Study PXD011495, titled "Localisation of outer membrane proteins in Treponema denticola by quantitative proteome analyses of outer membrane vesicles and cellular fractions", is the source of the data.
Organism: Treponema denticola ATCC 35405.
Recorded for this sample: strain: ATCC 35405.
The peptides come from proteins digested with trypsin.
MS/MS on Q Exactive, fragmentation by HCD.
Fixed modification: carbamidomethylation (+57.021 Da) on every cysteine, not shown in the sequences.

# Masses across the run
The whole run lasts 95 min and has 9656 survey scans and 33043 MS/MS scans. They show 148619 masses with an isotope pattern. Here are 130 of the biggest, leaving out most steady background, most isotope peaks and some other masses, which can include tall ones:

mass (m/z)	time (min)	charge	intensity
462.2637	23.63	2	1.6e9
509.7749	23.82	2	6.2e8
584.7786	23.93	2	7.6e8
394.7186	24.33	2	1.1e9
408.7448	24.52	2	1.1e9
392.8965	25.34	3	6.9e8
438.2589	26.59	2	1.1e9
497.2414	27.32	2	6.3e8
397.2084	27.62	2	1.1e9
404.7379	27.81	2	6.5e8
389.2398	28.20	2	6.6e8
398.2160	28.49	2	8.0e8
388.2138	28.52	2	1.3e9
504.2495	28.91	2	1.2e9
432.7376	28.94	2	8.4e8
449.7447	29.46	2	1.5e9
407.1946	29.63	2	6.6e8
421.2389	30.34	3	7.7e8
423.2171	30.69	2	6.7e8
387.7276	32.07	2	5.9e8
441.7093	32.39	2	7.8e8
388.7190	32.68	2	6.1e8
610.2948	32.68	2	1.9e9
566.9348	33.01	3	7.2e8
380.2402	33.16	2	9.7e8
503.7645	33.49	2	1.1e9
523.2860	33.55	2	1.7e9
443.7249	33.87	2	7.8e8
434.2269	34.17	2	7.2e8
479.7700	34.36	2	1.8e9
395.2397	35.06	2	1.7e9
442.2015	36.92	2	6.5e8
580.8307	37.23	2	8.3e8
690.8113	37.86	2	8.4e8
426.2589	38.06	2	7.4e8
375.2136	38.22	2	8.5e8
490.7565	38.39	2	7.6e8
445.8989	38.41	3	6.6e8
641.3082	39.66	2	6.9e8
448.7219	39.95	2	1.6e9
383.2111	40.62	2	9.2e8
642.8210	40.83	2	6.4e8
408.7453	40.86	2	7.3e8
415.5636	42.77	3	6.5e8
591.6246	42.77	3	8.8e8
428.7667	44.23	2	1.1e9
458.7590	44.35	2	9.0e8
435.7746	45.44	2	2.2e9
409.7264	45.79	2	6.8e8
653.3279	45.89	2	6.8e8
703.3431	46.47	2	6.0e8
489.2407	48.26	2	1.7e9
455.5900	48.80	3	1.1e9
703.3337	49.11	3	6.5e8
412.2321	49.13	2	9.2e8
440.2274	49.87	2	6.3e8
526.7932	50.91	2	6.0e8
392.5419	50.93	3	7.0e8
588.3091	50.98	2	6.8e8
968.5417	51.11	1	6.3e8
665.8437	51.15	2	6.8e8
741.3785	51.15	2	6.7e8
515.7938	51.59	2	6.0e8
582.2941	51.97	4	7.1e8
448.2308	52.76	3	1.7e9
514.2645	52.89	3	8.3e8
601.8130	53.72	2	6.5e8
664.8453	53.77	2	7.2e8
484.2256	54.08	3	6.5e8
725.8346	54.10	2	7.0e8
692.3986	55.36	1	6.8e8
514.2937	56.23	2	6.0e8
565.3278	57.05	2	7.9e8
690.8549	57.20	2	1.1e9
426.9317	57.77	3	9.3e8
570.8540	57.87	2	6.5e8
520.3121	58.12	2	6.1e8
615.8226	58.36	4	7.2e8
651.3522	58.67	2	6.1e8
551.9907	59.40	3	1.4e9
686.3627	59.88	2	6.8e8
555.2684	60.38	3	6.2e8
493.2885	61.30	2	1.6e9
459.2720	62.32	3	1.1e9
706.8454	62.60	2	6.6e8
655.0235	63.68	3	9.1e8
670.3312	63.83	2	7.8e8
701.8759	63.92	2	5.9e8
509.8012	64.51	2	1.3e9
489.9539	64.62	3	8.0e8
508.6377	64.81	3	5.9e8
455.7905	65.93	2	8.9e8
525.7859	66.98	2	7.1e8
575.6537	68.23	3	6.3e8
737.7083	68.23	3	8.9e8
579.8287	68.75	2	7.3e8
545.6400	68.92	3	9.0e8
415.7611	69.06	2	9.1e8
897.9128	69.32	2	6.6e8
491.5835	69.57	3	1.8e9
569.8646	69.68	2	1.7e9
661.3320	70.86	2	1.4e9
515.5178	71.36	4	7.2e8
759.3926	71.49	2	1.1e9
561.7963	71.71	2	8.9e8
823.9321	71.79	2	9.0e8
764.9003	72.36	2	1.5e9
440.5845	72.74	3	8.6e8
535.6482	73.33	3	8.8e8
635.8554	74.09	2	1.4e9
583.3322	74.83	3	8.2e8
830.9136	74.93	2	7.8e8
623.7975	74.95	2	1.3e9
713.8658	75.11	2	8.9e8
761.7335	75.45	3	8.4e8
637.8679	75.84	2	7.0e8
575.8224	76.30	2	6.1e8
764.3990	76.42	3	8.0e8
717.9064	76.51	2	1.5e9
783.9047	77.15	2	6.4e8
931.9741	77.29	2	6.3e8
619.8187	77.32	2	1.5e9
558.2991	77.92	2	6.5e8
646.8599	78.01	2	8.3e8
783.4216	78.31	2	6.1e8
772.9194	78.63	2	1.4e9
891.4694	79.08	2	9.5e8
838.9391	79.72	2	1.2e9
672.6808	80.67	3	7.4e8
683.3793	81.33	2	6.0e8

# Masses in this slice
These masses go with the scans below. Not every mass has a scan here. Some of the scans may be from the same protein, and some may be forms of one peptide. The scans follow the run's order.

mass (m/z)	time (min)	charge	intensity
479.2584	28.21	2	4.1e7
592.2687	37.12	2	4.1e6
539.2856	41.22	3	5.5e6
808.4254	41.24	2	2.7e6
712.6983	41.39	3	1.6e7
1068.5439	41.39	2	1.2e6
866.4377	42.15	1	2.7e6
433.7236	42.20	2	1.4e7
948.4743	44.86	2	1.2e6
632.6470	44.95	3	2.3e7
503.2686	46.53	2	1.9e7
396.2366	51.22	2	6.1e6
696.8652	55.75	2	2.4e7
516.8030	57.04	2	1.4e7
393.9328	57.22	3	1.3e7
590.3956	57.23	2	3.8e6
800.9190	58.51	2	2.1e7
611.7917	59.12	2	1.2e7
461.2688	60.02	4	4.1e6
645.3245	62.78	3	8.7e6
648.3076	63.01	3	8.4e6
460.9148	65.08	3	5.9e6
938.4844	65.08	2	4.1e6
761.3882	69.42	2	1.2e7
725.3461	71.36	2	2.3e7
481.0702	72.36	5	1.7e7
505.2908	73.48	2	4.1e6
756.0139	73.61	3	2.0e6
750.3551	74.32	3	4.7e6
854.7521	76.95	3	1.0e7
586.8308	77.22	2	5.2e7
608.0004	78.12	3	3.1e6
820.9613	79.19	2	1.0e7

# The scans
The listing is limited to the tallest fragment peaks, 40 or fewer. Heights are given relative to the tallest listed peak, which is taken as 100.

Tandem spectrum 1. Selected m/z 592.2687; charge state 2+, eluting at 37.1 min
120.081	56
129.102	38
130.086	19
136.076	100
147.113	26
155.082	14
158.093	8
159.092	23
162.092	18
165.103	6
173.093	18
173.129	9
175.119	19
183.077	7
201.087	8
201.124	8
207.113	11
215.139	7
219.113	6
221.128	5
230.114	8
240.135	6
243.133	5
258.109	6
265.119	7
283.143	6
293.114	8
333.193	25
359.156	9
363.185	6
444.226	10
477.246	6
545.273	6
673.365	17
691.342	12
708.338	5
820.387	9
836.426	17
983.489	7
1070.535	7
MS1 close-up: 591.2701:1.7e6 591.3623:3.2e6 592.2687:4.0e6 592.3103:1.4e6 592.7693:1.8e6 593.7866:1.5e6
Candidates:
* EAYETQEWK, probability 90%
Ions assigned: [(129.10, "y1-H2O"), (130.09, "y1-NH3"), (136.08, "immonium Y"), (147.11, "y1"), (159.09, "immonium W"), (173.09, "a2"), (183.08, "b2-H2O"), (201.09, "b2"), (230.11, "int. TQ"), (258.11, "int. QE"), (265.12, "int. YE-CO"), (293.11, "int. YE"), (333.19, "y2"), (359.16, "int. ETQ"), (444.23, "y3-H2O"), (691.34, "y5"), (820.39, "y6")]

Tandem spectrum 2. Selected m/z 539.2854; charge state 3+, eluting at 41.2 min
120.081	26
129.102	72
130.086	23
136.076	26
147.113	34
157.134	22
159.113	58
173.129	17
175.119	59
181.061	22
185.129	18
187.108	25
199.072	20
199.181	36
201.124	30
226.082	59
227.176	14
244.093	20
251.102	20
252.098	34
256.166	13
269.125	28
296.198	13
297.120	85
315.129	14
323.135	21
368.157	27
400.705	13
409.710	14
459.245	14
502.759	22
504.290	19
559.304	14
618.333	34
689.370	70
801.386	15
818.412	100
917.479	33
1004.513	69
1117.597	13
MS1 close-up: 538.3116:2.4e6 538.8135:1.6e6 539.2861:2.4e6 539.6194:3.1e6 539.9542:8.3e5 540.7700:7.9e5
Candidates:
* ENAALLSVEANSNKR, probability 99%
Ions assigned: [(157.13, "int. AL-CO"), (159.11, "int. SV-CO"), (173.13, "int. LS-CO"), (175.12, "y1"), (185.13, "int. AL"), (187.11, "int. SV"), (199.18, "int. LL-CO"), (201.12, "int. LS"), (226.08, "b2-H2O"), (227.18, "int. LL"), (244.09, "b2"), (256.17, "int. AAL"), (297.12, "b3-H2O"), (315.13, "b3"), (368.16, "b4-H2O"), (400.71, "y7-H2O++"), (409.71, "y7++"), (459.25, "y8++"), (502.76, "y9++"), (504.29, "y4"), (559.30, "y10++"), (618.33, "y5"), (689.37, "y6"), (801.39, "y7-NH3"), (818.41, "y7"), (917.48, "y8"), (1004.51, "y9"), (1117.60, "y10")]

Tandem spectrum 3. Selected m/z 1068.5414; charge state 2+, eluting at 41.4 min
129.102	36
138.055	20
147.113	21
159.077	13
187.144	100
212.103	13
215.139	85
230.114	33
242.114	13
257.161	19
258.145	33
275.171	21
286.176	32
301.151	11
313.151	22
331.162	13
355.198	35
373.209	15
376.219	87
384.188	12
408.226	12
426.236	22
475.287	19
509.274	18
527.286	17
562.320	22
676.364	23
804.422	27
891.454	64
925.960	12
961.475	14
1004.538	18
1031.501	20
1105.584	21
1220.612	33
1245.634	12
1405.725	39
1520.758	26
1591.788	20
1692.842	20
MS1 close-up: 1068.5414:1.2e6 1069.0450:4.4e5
Candidates:
* TLASATADGKDTISGANSVTQK, probability 99%
Ions assigned: [(129.10, "y1-H2O"), (147.11, "y1"), (159.08, "int. AS"), (187.14, "a2"), (212.10, "int. TQ-H2O"), (215.14, "b2"), (230.11, "int. TQ"), (257.16, "y2-H2O"), (258.15, "y2-NH3"), (275.17, "y2"), (286.18, "b3"), (301.15, "int. DGK"), (331.16, "int. ASAT"), (355.20, "b4-H2O"), (373.21, "b4"), (376.22, "y3"), (426.24, "b5-H2O"), (475.29, "y4"), (527.29, "b6-H2O"), (562.32, "y5"), (676.36, "y6"), (804.42, "y8"), (891.45, "y9"), (925.96, "y19++"), (961.48, "y20++"), (1004.54, "y10"), (1031.50, "b11"), (1105.58, "y11"), (1220.61, "y12"), (1245.63, "b13"), (1405.73, "y14"), (1520.76, "y15"), (1591.79, "y16"), (1692.84, "y17")]

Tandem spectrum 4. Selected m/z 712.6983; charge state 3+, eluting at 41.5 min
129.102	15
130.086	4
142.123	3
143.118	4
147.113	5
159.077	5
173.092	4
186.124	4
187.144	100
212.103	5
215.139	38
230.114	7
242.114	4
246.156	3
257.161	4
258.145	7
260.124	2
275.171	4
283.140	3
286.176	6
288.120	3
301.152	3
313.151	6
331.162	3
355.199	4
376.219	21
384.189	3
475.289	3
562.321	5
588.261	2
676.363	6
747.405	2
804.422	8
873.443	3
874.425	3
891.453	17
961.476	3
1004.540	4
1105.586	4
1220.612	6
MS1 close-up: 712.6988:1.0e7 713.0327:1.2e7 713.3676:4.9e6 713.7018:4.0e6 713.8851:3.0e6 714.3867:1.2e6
The same neutral mass as scan 3, at another charge and at about the same time. Recurring here: scan 3's y5, y6, y8, y9, y10, y11, y12 and y20++.
Candidates:
* TLASATADGKDTISGANSVTQK, probability 99%
Ions assigned: [(129.10, "y1-H2O"), (130.09, "y1-NH3"), (147.11, "y1"), (159.08, "int. AS"), (173.09, "int. AT"), (186.12, "int. GK"), (187.14, "a2"), (212.10, "int. TQ-H2O"), (215.14, "b2"), (230.11, "int. TQ"), (242.11, "int. SAT-H2O"), (257.16, "y2-H2O"), (258.15, "y2-NH3"), (260.12, "int. SAT"), (275.17, "y2"), (286.18, "b3"), (288.12, "int. TAD"), (301.15, "int. DGK"), (331.16, "int. ASAT"), (355.20, "b4-H2O"), (376.22, "y3"), (475.29, "y4"), (562.32, "y5"), (676.36, "y6"), (747.41, "y7"), (804.42, "y8"), (873.44, "y9-H2O"), (874.43, "y9-NH3"), (891.45, "y9"), (961.48, "y20++"), (1004.54, "y10"), (1105.59, "y11"), (1220.61, "y12")]

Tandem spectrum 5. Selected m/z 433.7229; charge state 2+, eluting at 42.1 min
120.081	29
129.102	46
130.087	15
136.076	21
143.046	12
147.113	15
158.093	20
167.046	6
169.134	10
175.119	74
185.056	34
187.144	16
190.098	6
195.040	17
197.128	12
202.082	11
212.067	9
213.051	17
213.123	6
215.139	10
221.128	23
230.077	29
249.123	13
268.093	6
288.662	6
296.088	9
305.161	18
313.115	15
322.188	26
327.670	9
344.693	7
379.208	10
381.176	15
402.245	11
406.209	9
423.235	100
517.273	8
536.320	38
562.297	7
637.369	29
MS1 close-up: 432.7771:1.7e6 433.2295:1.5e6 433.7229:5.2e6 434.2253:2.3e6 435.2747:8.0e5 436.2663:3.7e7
Candidates:
* DNTITFR, probability 99%
Ions assigned: [(120.08, "immonium F"), (158.09, "y1-NH3"), (175.12, "y1"), (187.14, "int. TI-CO"), (197.13, "int. TI-H2O"), (202.08, "a2"), (212.07, "b2-H2O"), (213.05, "b2-NH3"), (215.14, "int. TI"), (221.13, "int. TF-CO"), (230.08, "b2"), (249.12, "int. TF"), (305.16, "y2-NH3"), (313.12, "b3-H2O"), (322.19, "y2"), (406.21, "y3-NH3"), (423.24, "y3"), (536.32, "y4"), (637.37, "y5")]

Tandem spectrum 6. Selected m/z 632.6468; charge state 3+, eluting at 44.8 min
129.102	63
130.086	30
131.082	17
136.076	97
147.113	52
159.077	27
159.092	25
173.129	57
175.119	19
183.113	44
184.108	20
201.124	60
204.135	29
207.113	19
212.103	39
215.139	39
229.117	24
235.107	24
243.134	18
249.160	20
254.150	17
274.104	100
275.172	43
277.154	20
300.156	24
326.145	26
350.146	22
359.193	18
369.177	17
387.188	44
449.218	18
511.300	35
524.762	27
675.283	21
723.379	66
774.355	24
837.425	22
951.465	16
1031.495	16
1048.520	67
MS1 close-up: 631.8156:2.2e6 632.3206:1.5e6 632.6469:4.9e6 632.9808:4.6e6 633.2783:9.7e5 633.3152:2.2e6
Candidates:
* ISADLYANPNNPDHVAGK, probability 99%
Ions assigned: [(129.10, "y1-H2O"), (130.09, "y1-NH3"), (131.08, "int. SA-CO"), (136.08, "immonium Y"), (147.11, "y1"), (159.08, "int. SA"), (173.13, "a2"), (183.11, "b2-H2O"), (184.11, "int. NP-CO"), (201.12, "b2"), (204.14, "y2"), (207.11, "int. YA-CO"), (212.10, "int. NP"), (229.12, "int. DL"), (235.11, "int. YA"), (249.16, "int. LY-CO"), (254.15, "b3-H2O"), (274.10, "int. SAD"), (275.17, "y3"), (277.15, "int. LY"), (300.16, "int. ADL"), (326.15, "int. NPN"), (350.15, "int. PDH"), (359.19, "a4"), (369.18, "b4-H2O"), (387.19, "b4"), (449.22, "int. PDHV"), (511.30, "y5"), (524.76, "y10++"), (675.28, "int. PNNPDH"), (723.38, "y7"), (837.43, "y8"), (951.47, "y9"), (1031.50, "y10-NH3"), (1048.52, "y10")]

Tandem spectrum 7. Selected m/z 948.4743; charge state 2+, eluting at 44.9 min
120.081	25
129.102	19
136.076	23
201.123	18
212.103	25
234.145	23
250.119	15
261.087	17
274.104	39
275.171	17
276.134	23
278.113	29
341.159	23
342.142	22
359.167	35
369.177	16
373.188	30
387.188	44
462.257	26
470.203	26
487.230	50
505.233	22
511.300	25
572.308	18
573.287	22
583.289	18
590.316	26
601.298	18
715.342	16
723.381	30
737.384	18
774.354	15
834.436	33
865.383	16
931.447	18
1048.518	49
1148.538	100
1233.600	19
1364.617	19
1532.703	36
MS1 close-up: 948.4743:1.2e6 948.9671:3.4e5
The same neutral mass as scan 6, in a different charge state and at about the same time. Shared peaks include scan 6's b2, b4, y3, y5, y7 and y10.
Candidates:
* ISADLYANPNNPDHVAGK, probability 90%
Ions assigned: [(129.10, "y1-H2O"), (136.08, "immonium Y"), (201.12, "b2"), (274.10, "int. SAD"), (275.17, "y3"), (369.18, "b4-H2O"), (387.19, "b4"), (511.30, "y5"), (723.38, "y7"), (1048.52, "y10"), (1233.60, "y12")]

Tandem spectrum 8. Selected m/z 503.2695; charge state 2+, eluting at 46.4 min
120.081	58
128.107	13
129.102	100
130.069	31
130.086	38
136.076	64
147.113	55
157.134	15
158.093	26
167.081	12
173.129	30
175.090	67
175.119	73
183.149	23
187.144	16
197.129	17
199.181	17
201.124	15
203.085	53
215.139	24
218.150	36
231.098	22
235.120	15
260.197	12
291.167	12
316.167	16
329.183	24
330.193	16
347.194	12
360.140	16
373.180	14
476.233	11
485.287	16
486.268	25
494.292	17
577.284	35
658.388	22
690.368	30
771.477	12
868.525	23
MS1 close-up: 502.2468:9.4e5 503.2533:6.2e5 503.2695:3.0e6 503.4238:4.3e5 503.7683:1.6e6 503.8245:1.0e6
Candidates:
* MAILTEEAK, probability 99%
Ions assigned: [(129.10, "y1-H2O"), (130.09, "y1-NH3"), (147.11, "y1"), (175.09, "a2"), (201.12, "y2-NH3"), (203.09, "b2"), (218.15, "y2"), (316.17, "b3"), (329.18, "y3-H2O"), (347.19, "y3"), (360.14, "int. TEE"), (476.23, "y4"), (577.28, "y5"), (690.37, "y6")]

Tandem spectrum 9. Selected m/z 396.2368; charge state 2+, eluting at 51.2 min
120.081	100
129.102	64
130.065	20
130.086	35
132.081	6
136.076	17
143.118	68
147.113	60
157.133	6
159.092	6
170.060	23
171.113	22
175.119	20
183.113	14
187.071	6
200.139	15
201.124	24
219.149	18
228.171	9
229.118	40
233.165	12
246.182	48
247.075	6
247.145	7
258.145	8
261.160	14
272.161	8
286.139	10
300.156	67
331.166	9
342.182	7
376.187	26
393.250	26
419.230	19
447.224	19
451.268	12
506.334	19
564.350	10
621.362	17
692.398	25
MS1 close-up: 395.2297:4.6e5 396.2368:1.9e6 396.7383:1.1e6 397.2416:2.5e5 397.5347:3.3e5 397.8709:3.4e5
Candidates:
* VADLFVK, probability 99%
Ions assigned: [(120.08, "immonium F"), (129.10, "y1-H2O"), (130.09, "y1-NH3"), (143.12, "a2"), (147.11, "y1"), (171.11, "b2"), (187.07, "int. AD"), (201.12, "int. DL-CO"), (219.15, "int. FV-CO"), (228.17, "y2-H2O"), (229.12, "int. DL"), (233.17, "int. LF-CO"), (246.18, "y2"), (247.15, "int. FV"), (258.15, "a3"), (261.16, "int. LF"), (286.14, "b3"), (300.16, "int. ADL"), (376.19, "int. DLF"), (393.25, "y3"), (447.22, "int. ADLF"), (506.33, "y4"), (621.36, "y5"), (692.40, "y6")]

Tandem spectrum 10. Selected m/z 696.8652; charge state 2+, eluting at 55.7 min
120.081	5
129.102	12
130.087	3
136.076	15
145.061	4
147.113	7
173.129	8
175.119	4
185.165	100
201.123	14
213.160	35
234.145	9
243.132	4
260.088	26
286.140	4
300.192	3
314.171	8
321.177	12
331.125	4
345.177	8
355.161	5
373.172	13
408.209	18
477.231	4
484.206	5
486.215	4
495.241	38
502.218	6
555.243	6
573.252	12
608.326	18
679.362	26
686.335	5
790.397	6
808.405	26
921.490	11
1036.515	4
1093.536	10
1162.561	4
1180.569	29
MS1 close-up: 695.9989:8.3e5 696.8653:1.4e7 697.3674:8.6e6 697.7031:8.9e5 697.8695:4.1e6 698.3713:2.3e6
Candidates:
* VLSGDIEALSSSSK, probability 99%
Ions assigned: [(129.10, "y1-H2O"), (130.09, "y1-NH3"), (145.06, "int. SG"), (147.11, "y1"), (173.13, "int. LS-CO"), (185.17, "a2"), (201.12, "int. LS"), (213.16, "b2"), (234.15, "y2"), (243.13, "int. IE"), (260.09, "int. SGD"), (286.14, "int. GDI"), (300.19, "b3"), (314.17, "int. IEA"), (321.18, "y3"), (373.17, "int. LSGD"), (408.21, "y4"), (477.23, "y5-H2O"), (495.24, "y5"), (608.33, "y6"), (679.36, "y7"), (790.40, "y8-H2O"), (808.41, "y8"), (921.49, "y9"), (1036.52, "y10"), (1093.54, "y11"), (1162.56, "y12-H2O"), (1180.57, "y12")]

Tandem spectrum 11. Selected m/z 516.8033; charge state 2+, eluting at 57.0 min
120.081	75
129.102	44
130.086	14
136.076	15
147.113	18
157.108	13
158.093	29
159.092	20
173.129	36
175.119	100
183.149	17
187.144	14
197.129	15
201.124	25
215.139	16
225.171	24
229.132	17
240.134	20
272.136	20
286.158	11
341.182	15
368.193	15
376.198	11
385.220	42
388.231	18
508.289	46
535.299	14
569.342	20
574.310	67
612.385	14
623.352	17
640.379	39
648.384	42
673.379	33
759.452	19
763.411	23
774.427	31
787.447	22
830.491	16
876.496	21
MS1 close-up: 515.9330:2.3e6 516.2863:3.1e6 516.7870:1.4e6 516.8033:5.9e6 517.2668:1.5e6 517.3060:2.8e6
Candidates:
* RLDIAAFAR, probability 99%
Ions assigned: [(120.08, "immonium F"), (157.11, "y1-H2O"), (158.09, "y1-NH3"), (175.12, "y1"), (229.13, "y2-NH3"), (368.19, "b3-NH3"), (376.20, "y3-NH3"), (385.22, "b3"), (508.29, "precursor-NH3++"), (535.30, "y5"), (569.34, "b5"), (612.39, "a6"), (623.35, "b6-NH3"), (640.38, "b6"), (648.38, "y6"), (759.45, "a7"), (763.41, "y7"), (787.45, "b7"), (876.50, "y8")]

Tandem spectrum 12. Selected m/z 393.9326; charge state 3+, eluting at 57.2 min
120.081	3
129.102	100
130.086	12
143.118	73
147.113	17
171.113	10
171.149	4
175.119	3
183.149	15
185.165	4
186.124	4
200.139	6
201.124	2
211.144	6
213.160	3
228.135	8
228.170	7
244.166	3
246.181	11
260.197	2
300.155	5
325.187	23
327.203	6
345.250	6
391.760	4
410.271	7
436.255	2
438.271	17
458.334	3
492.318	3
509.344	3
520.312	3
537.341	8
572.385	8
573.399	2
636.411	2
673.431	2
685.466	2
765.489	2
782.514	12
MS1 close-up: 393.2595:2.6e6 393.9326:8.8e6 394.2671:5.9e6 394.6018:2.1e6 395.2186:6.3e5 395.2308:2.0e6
Candidates:
* GIVKPINIVVK, probability 99%
Ions assigned: [(129.10, "y1-H2O"), (130.09, "y1-NH3"), (143.12, "a2"), (147.11, "y1"), (171.11, "b2"), (228.17, "y2-H2O"), (246.18, "y2"), (325.19, "int. PIN"), (327.20, "int. NIV"), (345.25, "y3"), (391.76, "y7++"), (438.27, "int. PINI"), (458.33, "y4"), (537.34, "int. PINIV"), (636.41, "int. PINIVV"), (685.47, "y6"), (765.49, "y7-NH3"), (782.51, "y7")]

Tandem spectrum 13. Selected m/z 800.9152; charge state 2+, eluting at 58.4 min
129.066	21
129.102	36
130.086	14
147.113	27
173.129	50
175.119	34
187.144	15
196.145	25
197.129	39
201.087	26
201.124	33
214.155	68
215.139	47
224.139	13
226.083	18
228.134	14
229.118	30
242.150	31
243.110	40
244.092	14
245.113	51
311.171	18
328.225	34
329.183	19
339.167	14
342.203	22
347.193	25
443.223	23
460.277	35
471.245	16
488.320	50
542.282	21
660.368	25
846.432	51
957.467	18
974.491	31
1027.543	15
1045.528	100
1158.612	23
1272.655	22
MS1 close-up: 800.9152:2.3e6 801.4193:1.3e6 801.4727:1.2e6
Candidates:
* SLQNIAQGEGDLTVR, probability 90%
Ions assigned: [(173.13, "a2"), (175.12, "y1"), (187.14, "int. LT-CO"), (197.13, "int. LT-H2O"), (201.12, "b2"), (214.16, "int. LQ-CO"), (215.14, "int. LT"), (226.08, "int. GEG-H2O"), (228.13, "int. NI"), (229.12, "int. DL"), (242.15, "int. LQ"), (243.11, "int. QN"), (244.09, "int. GEG"), (311.17, "b3-H2O"), (329.18, "b3"), (443.22, "b4"), (488.32, "y4"), (660.37, "y6"), (846.43, "y8"), (957.47, "y9-NH3"), (974.49, "y9"), (1045.53, "y10"), (1158.61, "y11"), (1272.66, "y12")]

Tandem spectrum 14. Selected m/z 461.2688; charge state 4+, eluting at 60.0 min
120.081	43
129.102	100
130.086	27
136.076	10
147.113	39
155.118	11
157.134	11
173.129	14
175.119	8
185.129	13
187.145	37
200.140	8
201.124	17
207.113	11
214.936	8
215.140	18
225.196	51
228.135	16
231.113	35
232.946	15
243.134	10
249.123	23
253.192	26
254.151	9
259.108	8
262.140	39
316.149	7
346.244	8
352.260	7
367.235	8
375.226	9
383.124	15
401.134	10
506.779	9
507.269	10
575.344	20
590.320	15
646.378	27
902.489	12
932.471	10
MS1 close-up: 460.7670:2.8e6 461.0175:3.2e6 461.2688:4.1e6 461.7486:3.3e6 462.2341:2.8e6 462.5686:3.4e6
Candidates: unknown

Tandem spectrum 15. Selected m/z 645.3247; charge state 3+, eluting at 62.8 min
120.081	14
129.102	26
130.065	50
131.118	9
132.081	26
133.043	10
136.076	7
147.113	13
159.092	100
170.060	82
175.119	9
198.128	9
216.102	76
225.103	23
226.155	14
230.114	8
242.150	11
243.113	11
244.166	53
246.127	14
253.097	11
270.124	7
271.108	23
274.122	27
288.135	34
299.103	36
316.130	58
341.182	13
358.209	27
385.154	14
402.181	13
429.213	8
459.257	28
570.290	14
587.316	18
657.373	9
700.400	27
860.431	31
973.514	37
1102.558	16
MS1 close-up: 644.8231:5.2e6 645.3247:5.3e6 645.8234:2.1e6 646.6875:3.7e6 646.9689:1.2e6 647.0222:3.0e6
Candidates: no reliable match

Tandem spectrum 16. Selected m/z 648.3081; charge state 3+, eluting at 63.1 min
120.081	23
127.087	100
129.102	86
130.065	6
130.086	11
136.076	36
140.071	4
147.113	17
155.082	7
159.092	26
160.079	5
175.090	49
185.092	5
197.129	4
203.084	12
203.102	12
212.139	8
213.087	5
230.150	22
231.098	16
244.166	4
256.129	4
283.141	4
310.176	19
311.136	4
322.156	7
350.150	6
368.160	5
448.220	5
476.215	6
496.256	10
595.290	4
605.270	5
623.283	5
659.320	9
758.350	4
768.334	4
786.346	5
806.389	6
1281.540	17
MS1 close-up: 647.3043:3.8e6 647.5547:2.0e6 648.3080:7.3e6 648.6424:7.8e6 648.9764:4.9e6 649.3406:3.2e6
Candidates:
* AMTETKPGTGYFYWYK, probability 90%
Ions assigned: [(120.08, "immonium F"), (129.10, "y1-H2O"), (130.09, "y1-NH3"), (136.08, "immonium Y"), (147.11, "y1"), (159.09, "immonium W"), (175.09, "a2"), (203.08, "b2"), (256.13, "int. PGT"), (310.18, "y2"), (368.16, "int. GYF"), (476.22, "int. PGTGY"), (496.26, "y3"), (623.28, "int. PGTGYF"), (659.32, "y4"), (806.39, "y5")]

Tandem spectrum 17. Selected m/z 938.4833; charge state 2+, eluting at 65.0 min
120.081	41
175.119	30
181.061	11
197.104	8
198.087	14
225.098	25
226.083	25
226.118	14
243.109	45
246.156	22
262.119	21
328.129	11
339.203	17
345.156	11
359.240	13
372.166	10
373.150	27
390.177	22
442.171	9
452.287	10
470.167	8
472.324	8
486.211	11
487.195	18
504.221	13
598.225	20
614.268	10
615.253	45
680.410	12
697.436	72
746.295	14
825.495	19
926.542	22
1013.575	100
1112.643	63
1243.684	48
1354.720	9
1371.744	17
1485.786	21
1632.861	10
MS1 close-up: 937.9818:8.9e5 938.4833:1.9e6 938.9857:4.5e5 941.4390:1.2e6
Candidates: no confident match

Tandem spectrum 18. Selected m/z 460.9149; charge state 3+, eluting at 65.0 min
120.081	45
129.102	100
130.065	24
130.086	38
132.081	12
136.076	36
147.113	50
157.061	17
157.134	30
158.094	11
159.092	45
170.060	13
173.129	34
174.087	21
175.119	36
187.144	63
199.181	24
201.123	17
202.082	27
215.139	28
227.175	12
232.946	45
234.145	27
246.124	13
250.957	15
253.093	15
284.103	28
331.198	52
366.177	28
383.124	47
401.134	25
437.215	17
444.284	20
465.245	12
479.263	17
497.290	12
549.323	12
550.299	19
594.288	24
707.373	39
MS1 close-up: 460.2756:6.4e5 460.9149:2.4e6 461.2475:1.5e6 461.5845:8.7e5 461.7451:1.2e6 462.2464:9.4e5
Candidates:
* NSWAIDHILPSK, probability 99%
Ions assigned: [(129.10, "y1-H2O"), (130.09, "y1-NH3"), (147.11, "y1"), (159.09, "immonium W"), (174.09, "a2"), (202.08, "b2"), (234.15, "y2"), (331.20, "y3"), (366.18, "int. IDH"), (437.22, "int. AIDH"), (444.28, "y4"), (479.26, "int. IDHI"), (497.29, "y9++")]

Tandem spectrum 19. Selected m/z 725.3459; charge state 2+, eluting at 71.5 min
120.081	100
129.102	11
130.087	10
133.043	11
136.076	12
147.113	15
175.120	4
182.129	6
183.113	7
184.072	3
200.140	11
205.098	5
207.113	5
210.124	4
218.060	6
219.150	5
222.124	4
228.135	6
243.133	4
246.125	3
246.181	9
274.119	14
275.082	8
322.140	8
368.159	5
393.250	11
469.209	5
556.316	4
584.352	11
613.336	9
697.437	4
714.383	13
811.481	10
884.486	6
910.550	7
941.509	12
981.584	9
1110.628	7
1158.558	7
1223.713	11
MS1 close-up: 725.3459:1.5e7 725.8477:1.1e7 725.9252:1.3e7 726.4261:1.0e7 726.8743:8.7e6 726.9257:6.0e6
Candidates:
* GSFGCGGITGYFVK, probability 99%
Ions assigned: [(120.08, "immonium F"), (129.10, "y1-H2O"), (130.09, "y1-NH3"), (133.04, "immonium C(cam)"), (136.08, "immonium Y"), (147.11, "y1"), (205.10, "int. FG"), (218.06, "int. GC"), (246.18, "y2"), (274.12, "b3-H2O"), (275.08, "int. GCG"), (322.14, "int. TGY"), (368.16, "int. GYF"), (393.25, "y3"), (469.21, "int. TGYF"), (556.32, "y4"), (613.34, "y5"), (714.38, "y6"), (884.49, "y8"), (941.51, "y9"), (1158.56, "y11")]
Probably co-isolated: QVLEAVNLPLQAR/2 at m/z 725.93, with y1 175.12, b2 228.14, y5 584.35, y6 697.44, y7 811.48, y8 910.55, y9 981.58, y10 1110.63, y11 1223.71

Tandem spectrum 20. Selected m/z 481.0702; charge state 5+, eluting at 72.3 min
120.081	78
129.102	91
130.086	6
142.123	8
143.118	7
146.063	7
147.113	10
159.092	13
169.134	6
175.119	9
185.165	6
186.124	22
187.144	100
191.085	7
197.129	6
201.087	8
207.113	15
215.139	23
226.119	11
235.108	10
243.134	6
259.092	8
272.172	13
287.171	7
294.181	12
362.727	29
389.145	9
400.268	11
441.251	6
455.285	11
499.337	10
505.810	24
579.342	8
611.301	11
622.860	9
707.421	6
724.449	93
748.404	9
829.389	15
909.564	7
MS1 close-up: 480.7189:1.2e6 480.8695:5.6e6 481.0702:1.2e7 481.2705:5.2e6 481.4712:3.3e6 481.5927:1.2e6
Candidates:
* TIEELKEIAESFTGKPQVKPR at M+1, probability 99%
Ions assigned: [(120.08, "immonium F"), (175.12, "y1"), (186.12, "int. GK"), (187.14, "a2"), (197.13, "b2-H2O"), (201.09, "int. AE"), (207.11, "int. SF-CO"), (215.14, "b2"), (226.12, "int. PQ"), (235.11, "int. SF"), (243.13, "int. IE"), (259.09, "int. EE"), (272.17, "y2"), (287.17, "int. TGK"), (362.73, "y6++"), (400.27, "y3"), (455.29, "y8++"), (499.34, "y4"), (505.81, "y9++"), (579.34, "y10++"), (622.86, "y11++"), (707.42, "y6-NH3"), (724.45, "y6"), (909.56, "y8")]

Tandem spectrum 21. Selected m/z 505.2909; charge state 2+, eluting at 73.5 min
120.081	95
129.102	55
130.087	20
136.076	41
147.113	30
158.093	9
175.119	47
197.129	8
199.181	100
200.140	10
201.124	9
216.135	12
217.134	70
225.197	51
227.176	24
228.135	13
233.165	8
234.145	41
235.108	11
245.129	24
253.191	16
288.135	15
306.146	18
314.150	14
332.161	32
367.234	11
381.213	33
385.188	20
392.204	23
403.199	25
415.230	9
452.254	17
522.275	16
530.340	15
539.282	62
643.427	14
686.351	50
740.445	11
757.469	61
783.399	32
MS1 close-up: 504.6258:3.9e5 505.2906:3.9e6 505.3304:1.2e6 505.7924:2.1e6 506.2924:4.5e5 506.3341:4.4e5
Candidates:
* ILPFSAFSK, probability 99%
Ions assigned: [(120.08, "immonium F"), (129.10, "y1-H2O"), (130.09, "y1-NH3"), (147.11, "y1"), (199.18, "a2"), (216.14, "y2-H2O"), (217.13, "int. PF-CO"), (227.18, "b2"), (234.15, "y2"), (235.11, "int. FS"), (245.13, "int. PF"), (288.14, "int. FSA-H2O"), (306.15, "int. FSA"), (314.15, "int. PFS-H2O"), (332.16, "int. PFS"), (381.21, "y3"), (392.20, "y7++"), (403.20, "int. PFSA"), (452.25, "y4"), (539.28, "y5"), (686.35, "y6"), (783.40, "y7")]

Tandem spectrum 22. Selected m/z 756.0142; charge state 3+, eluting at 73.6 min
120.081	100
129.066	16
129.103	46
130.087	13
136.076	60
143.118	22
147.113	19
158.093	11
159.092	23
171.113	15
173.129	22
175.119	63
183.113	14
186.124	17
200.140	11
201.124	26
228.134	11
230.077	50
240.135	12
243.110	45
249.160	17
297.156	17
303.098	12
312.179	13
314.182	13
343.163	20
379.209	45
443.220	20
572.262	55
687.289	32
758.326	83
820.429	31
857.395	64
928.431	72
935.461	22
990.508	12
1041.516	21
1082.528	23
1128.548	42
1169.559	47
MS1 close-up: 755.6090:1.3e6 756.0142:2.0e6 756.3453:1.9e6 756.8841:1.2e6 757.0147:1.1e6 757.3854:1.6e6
Candidates:
* N[Deamidated]GFSM[Oxidation]QTGAGGISLAVADEMHR, probability 70%
Ions assigned: [(120.08, "immonium F"), (129.07, "int. GA"), (143.12, "int. GI-CO"), (158.09, "y1-NH3"), (171.11, "int. GI"), (173.13, "int. IS-CO"), (175.12, "y1"), (183.11, "int. IS-H2O"), (201.12, "int. IS"), (228.13, "int. GGI"), (243.11, "int. GAGG"), (303.10, "b3-NH3"), (312.18, "y2"), (443.22, "y3"), (572.26, "y4"), (687.29, "y5"), (758.33, "y6"), (857.40, "y7"), (928.43, "y8"), (1041.52, "y9"), (1128.55, "y10")]

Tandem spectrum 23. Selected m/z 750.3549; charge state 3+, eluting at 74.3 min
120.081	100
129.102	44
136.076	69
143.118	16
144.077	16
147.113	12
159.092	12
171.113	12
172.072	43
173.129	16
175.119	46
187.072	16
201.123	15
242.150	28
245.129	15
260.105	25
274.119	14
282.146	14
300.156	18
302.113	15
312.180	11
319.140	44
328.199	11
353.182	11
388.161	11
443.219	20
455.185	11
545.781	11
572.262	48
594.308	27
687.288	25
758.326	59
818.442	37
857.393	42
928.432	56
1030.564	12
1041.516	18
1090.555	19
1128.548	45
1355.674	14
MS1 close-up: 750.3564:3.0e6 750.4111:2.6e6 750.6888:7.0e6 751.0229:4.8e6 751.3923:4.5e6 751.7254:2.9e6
Candidates:
* NGFSMQTGAGGISLAVADEMHR, probability 99%
Ions assigned: [(120.08, "immonium F"), (143.12, "int. GI-CO"), (144.08, "a2"), (171.11, "int. GI"), (172.07, "b2"), (173.13, "int. IS-CO"), (175.12, "y1"), (187.07, "int. AD"), (201.12, "int. IS"), (242.15, "int. AVA"), (260.11, "int. MQ"), (302.11, "b3-NH3"), (312.18, "y2"), (319.14, "b3"), (388.16, "b4-H2O"), (443.22, "y3"), (572.26, "y4"), (687.29, "y5"), (758.33, "y6"), (857.39, "y7"), (928.43, "y8"), (1041.52, "y9"), (1128.55, "y10"), (1355.67, "y13")]

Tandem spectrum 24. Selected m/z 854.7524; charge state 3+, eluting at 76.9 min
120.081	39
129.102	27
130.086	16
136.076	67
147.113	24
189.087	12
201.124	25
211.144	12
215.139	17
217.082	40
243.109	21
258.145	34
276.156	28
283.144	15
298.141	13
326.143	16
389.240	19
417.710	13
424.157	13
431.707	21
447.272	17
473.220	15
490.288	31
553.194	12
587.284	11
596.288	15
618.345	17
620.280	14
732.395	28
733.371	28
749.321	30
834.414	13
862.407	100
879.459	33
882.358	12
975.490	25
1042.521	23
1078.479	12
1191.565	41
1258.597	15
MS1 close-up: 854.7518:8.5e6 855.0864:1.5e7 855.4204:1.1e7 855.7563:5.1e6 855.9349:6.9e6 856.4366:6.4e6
Candidates:
* LPVHGNDEITDLSEYFNQTIEK, probability 99%
Ions assigned: [(120.08, "immonium F"), (129.10, "y1-H2O"), (130.09, "y1-NH3"), (136.08, "immonium Y"), (147.11, "y1"), (189.09, "int. TD-CO"), (201.12, "int. LS"), (211.14, "b2"), (215.14, "int. IT"), (217.08, "int. TD"), (243.11, "int. NQ"), (258.15, "y2-H2O"), (276.16, "y2"), (389.24, "y3"), (424.16, "int. HGND"), (431.71, "b8++"), (447.27, "b4"), (490.29, "y4"), (587.28, "b11-H2O++"), (596.29, "b11++"), (620.28, "int. PVHGND"), (732.40, "y6"), (834.41, "a8"), (862.41, "b8"), (879.46, "y7"), (975.49, "b9"), (1042.52, "y8"), (1191.57, "b11"), (1258.60, "y10")]

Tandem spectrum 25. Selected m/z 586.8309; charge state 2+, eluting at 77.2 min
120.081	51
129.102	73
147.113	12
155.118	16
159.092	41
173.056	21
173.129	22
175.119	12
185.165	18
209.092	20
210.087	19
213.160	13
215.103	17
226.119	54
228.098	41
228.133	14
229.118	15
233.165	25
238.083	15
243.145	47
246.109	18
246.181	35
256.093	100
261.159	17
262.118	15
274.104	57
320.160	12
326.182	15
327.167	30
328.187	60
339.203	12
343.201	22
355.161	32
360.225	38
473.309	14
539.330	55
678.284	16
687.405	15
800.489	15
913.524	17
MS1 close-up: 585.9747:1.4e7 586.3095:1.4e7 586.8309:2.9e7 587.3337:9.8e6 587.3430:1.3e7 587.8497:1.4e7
Candidates:
* DGTVLDVINKV, probability 99%
Ions assigned: [(173.06, "b2"), (246.11, "a3"), (246.18, "y2"), (256.09, "b3-H2O"), (274.10, "b3"), (328.19, "int. VLD"), (343.20, "y3-NH3"), (355.16, "b4-H2O"), (360.23, "y3"), (473.31, "y4"), (687.41, "y6"), (800.49, "y7")]

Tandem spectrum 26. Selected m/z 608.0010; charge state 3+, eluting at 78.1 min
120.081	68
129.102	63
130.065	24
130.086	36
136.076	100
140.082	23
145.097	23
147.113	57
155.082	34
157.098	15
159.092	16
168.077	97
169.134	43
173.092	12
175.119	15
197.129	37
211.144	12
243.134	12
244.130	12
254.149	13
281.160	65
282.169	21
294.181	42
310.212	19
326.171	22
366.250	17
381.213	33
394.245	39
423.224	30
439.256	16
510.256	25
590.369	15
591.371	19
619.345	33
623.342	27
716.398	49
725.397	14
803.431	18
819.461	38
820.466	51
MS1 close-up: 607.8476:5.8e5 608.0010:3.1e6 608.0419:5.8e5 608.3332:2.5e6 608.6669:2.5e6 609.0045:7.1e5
Candidates:
* KDVLWTYLSPPLDFK, probability 90%
Ions assigned: [(120.08, "immonium F"), (129.10, "y1-H2O"), (130.09, "y1-NH3"), (136.08, "immonium Y"), (147.11, "y1"), (159.09, "immonium W"), (244.13, "b2"), (294.18, "y2"), (326.17, "b3-NH3"), (423.22, "int. PPLD"), (439.26, "b4-NH3"), (619.35, "y5"), (716.40, "y6"), (725.40, "b6-H2O"), (803.43, "y7")]

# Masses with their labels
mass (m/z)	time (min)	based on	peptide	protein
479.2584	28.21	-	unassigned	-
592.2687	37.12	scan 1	EAYETQEWK	HNH nuclease domain-containing protein (Q73R63)
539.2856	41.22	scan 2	ENAALLSVEANSNKR	HNH nuclease domain-containing protein (Q73R63)
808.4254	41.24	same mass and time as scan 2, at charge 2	ENAALLSVEANSNKR	HNH nuclease domain-containing protein (Q73R63)
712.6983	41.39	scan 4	TLASATADGKDTISGANSVTQK	Methyl-accepting chemotaxis protein (Q73Q25)
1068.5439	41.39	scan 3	TLASATADGKDTISGANSVTQK	Methyl-accepting chemotaxis protein (Q73Q25)
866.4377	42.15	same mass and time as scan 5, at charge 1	DNTITFR	Methyl-accepting chemotaxis protein (Q73Q25)
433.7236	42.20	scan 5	DNTITFR	Methyl-accepting chemotaxis protein (Q73Q25)
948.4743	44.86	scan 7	ISADLYANPNNPDHVAGK	citF
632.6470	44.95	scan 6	ISADLYANPNNPDHVAGK	citF
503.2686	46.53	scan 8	MAILTEEAK	Methyl-accepting chemotaxis protein (Q73Q25)
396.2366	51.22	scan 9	VADLFVK	HNH nuclease domain-containing protein (Q73R63)
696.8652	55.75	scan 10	VLSGDIEALSSSSK	Methyl-accepting chemotaxis protein (Q73Q25)
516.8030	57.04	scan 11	RLDIAAFAR	Methyl-accepting chemotaxis protein (Q73Q25)
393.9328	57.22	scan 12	GIVKPINIVVK	Methyl-accepting chemotaxis protein (Q73Q25)
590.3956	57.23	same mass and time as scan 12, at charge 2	GIVKPINIVVK	Methyl-accepting chemotaxis protein (Q73Q25)
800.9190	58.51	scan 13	SLQNIAQGEGDLTVR	Methyl-accepting chemotaxis protein (Q73Q25)
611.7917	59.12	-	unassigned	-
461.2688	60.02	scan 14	unassigned	-
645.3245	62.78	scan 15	unassigned	-
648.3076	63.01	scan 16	AMTETKPGTGYFYWYK	Methyl-accepting chemotaxis protein (Q73Q25)
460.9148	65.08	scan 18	NSWAIDHILPSK	HNH nuclease domain-containing protein (Q73R63)
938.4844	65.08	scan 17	unassigned	-
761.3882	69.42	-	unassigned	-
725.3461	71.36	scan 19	GSFGCGGITGYFVK	citF
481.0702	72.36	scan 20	TIEELKEIAESFTGKPQVKPR at M+1	citF
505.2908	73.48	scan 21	ILPFSAFSK	HNH nuclease domain-containing protein (Q73R63)
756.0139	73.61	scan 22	N[Deamidated]GFSM[Oxidation]QTGAGGISLAVADEMHR (uncertain)	citF, if the peptide is right
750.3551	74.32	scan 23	NGFSMQTGAGGISLAVADEMHR	citF
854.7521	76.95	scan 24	LPVHGNDEITDLSEYFNQTIEK	Methyl-accepting chemotaxis protein (Q73Q25)
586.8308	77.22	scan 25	DGTVLDVINKV	citF
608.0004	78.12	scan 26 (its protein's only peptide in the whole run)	KDVLWTYLSPPLDFK	NAD(P)-binding domain-containing protein (Q73PJ7) (rests on one peptide)
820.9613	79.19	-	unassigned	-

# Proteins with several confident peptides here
- Scans 1, 2, 9, 18 and 21: 5 peptides of HNH nuclease domain-containing protein (TDE_0228, Q73R63). These scans cover residues 49-57, 116-124, 166-172, 207-218 and 226-240 of its 330 residues.
- Scans 3, 4, 5, 8, 10, 11, 12, 13, 16 and 24: 9 peptides of Methyl-accepting chemotaxis protein (TDE_0619, Q73Q25). These scans cover residues 79-85, 88-96, 237-261, 310-357, 469-490 and 560-573 of its 696 residues.
- Scans 6, 7, 19, 20, 23 and 25: 5 peptides of Citrate lyase alpha chain (citF, Q73M78). These scans cover residues 259-280, 289-302, 335-352, 456-476 and 488-498 of its 498 residues. Scan 22 may belong here too.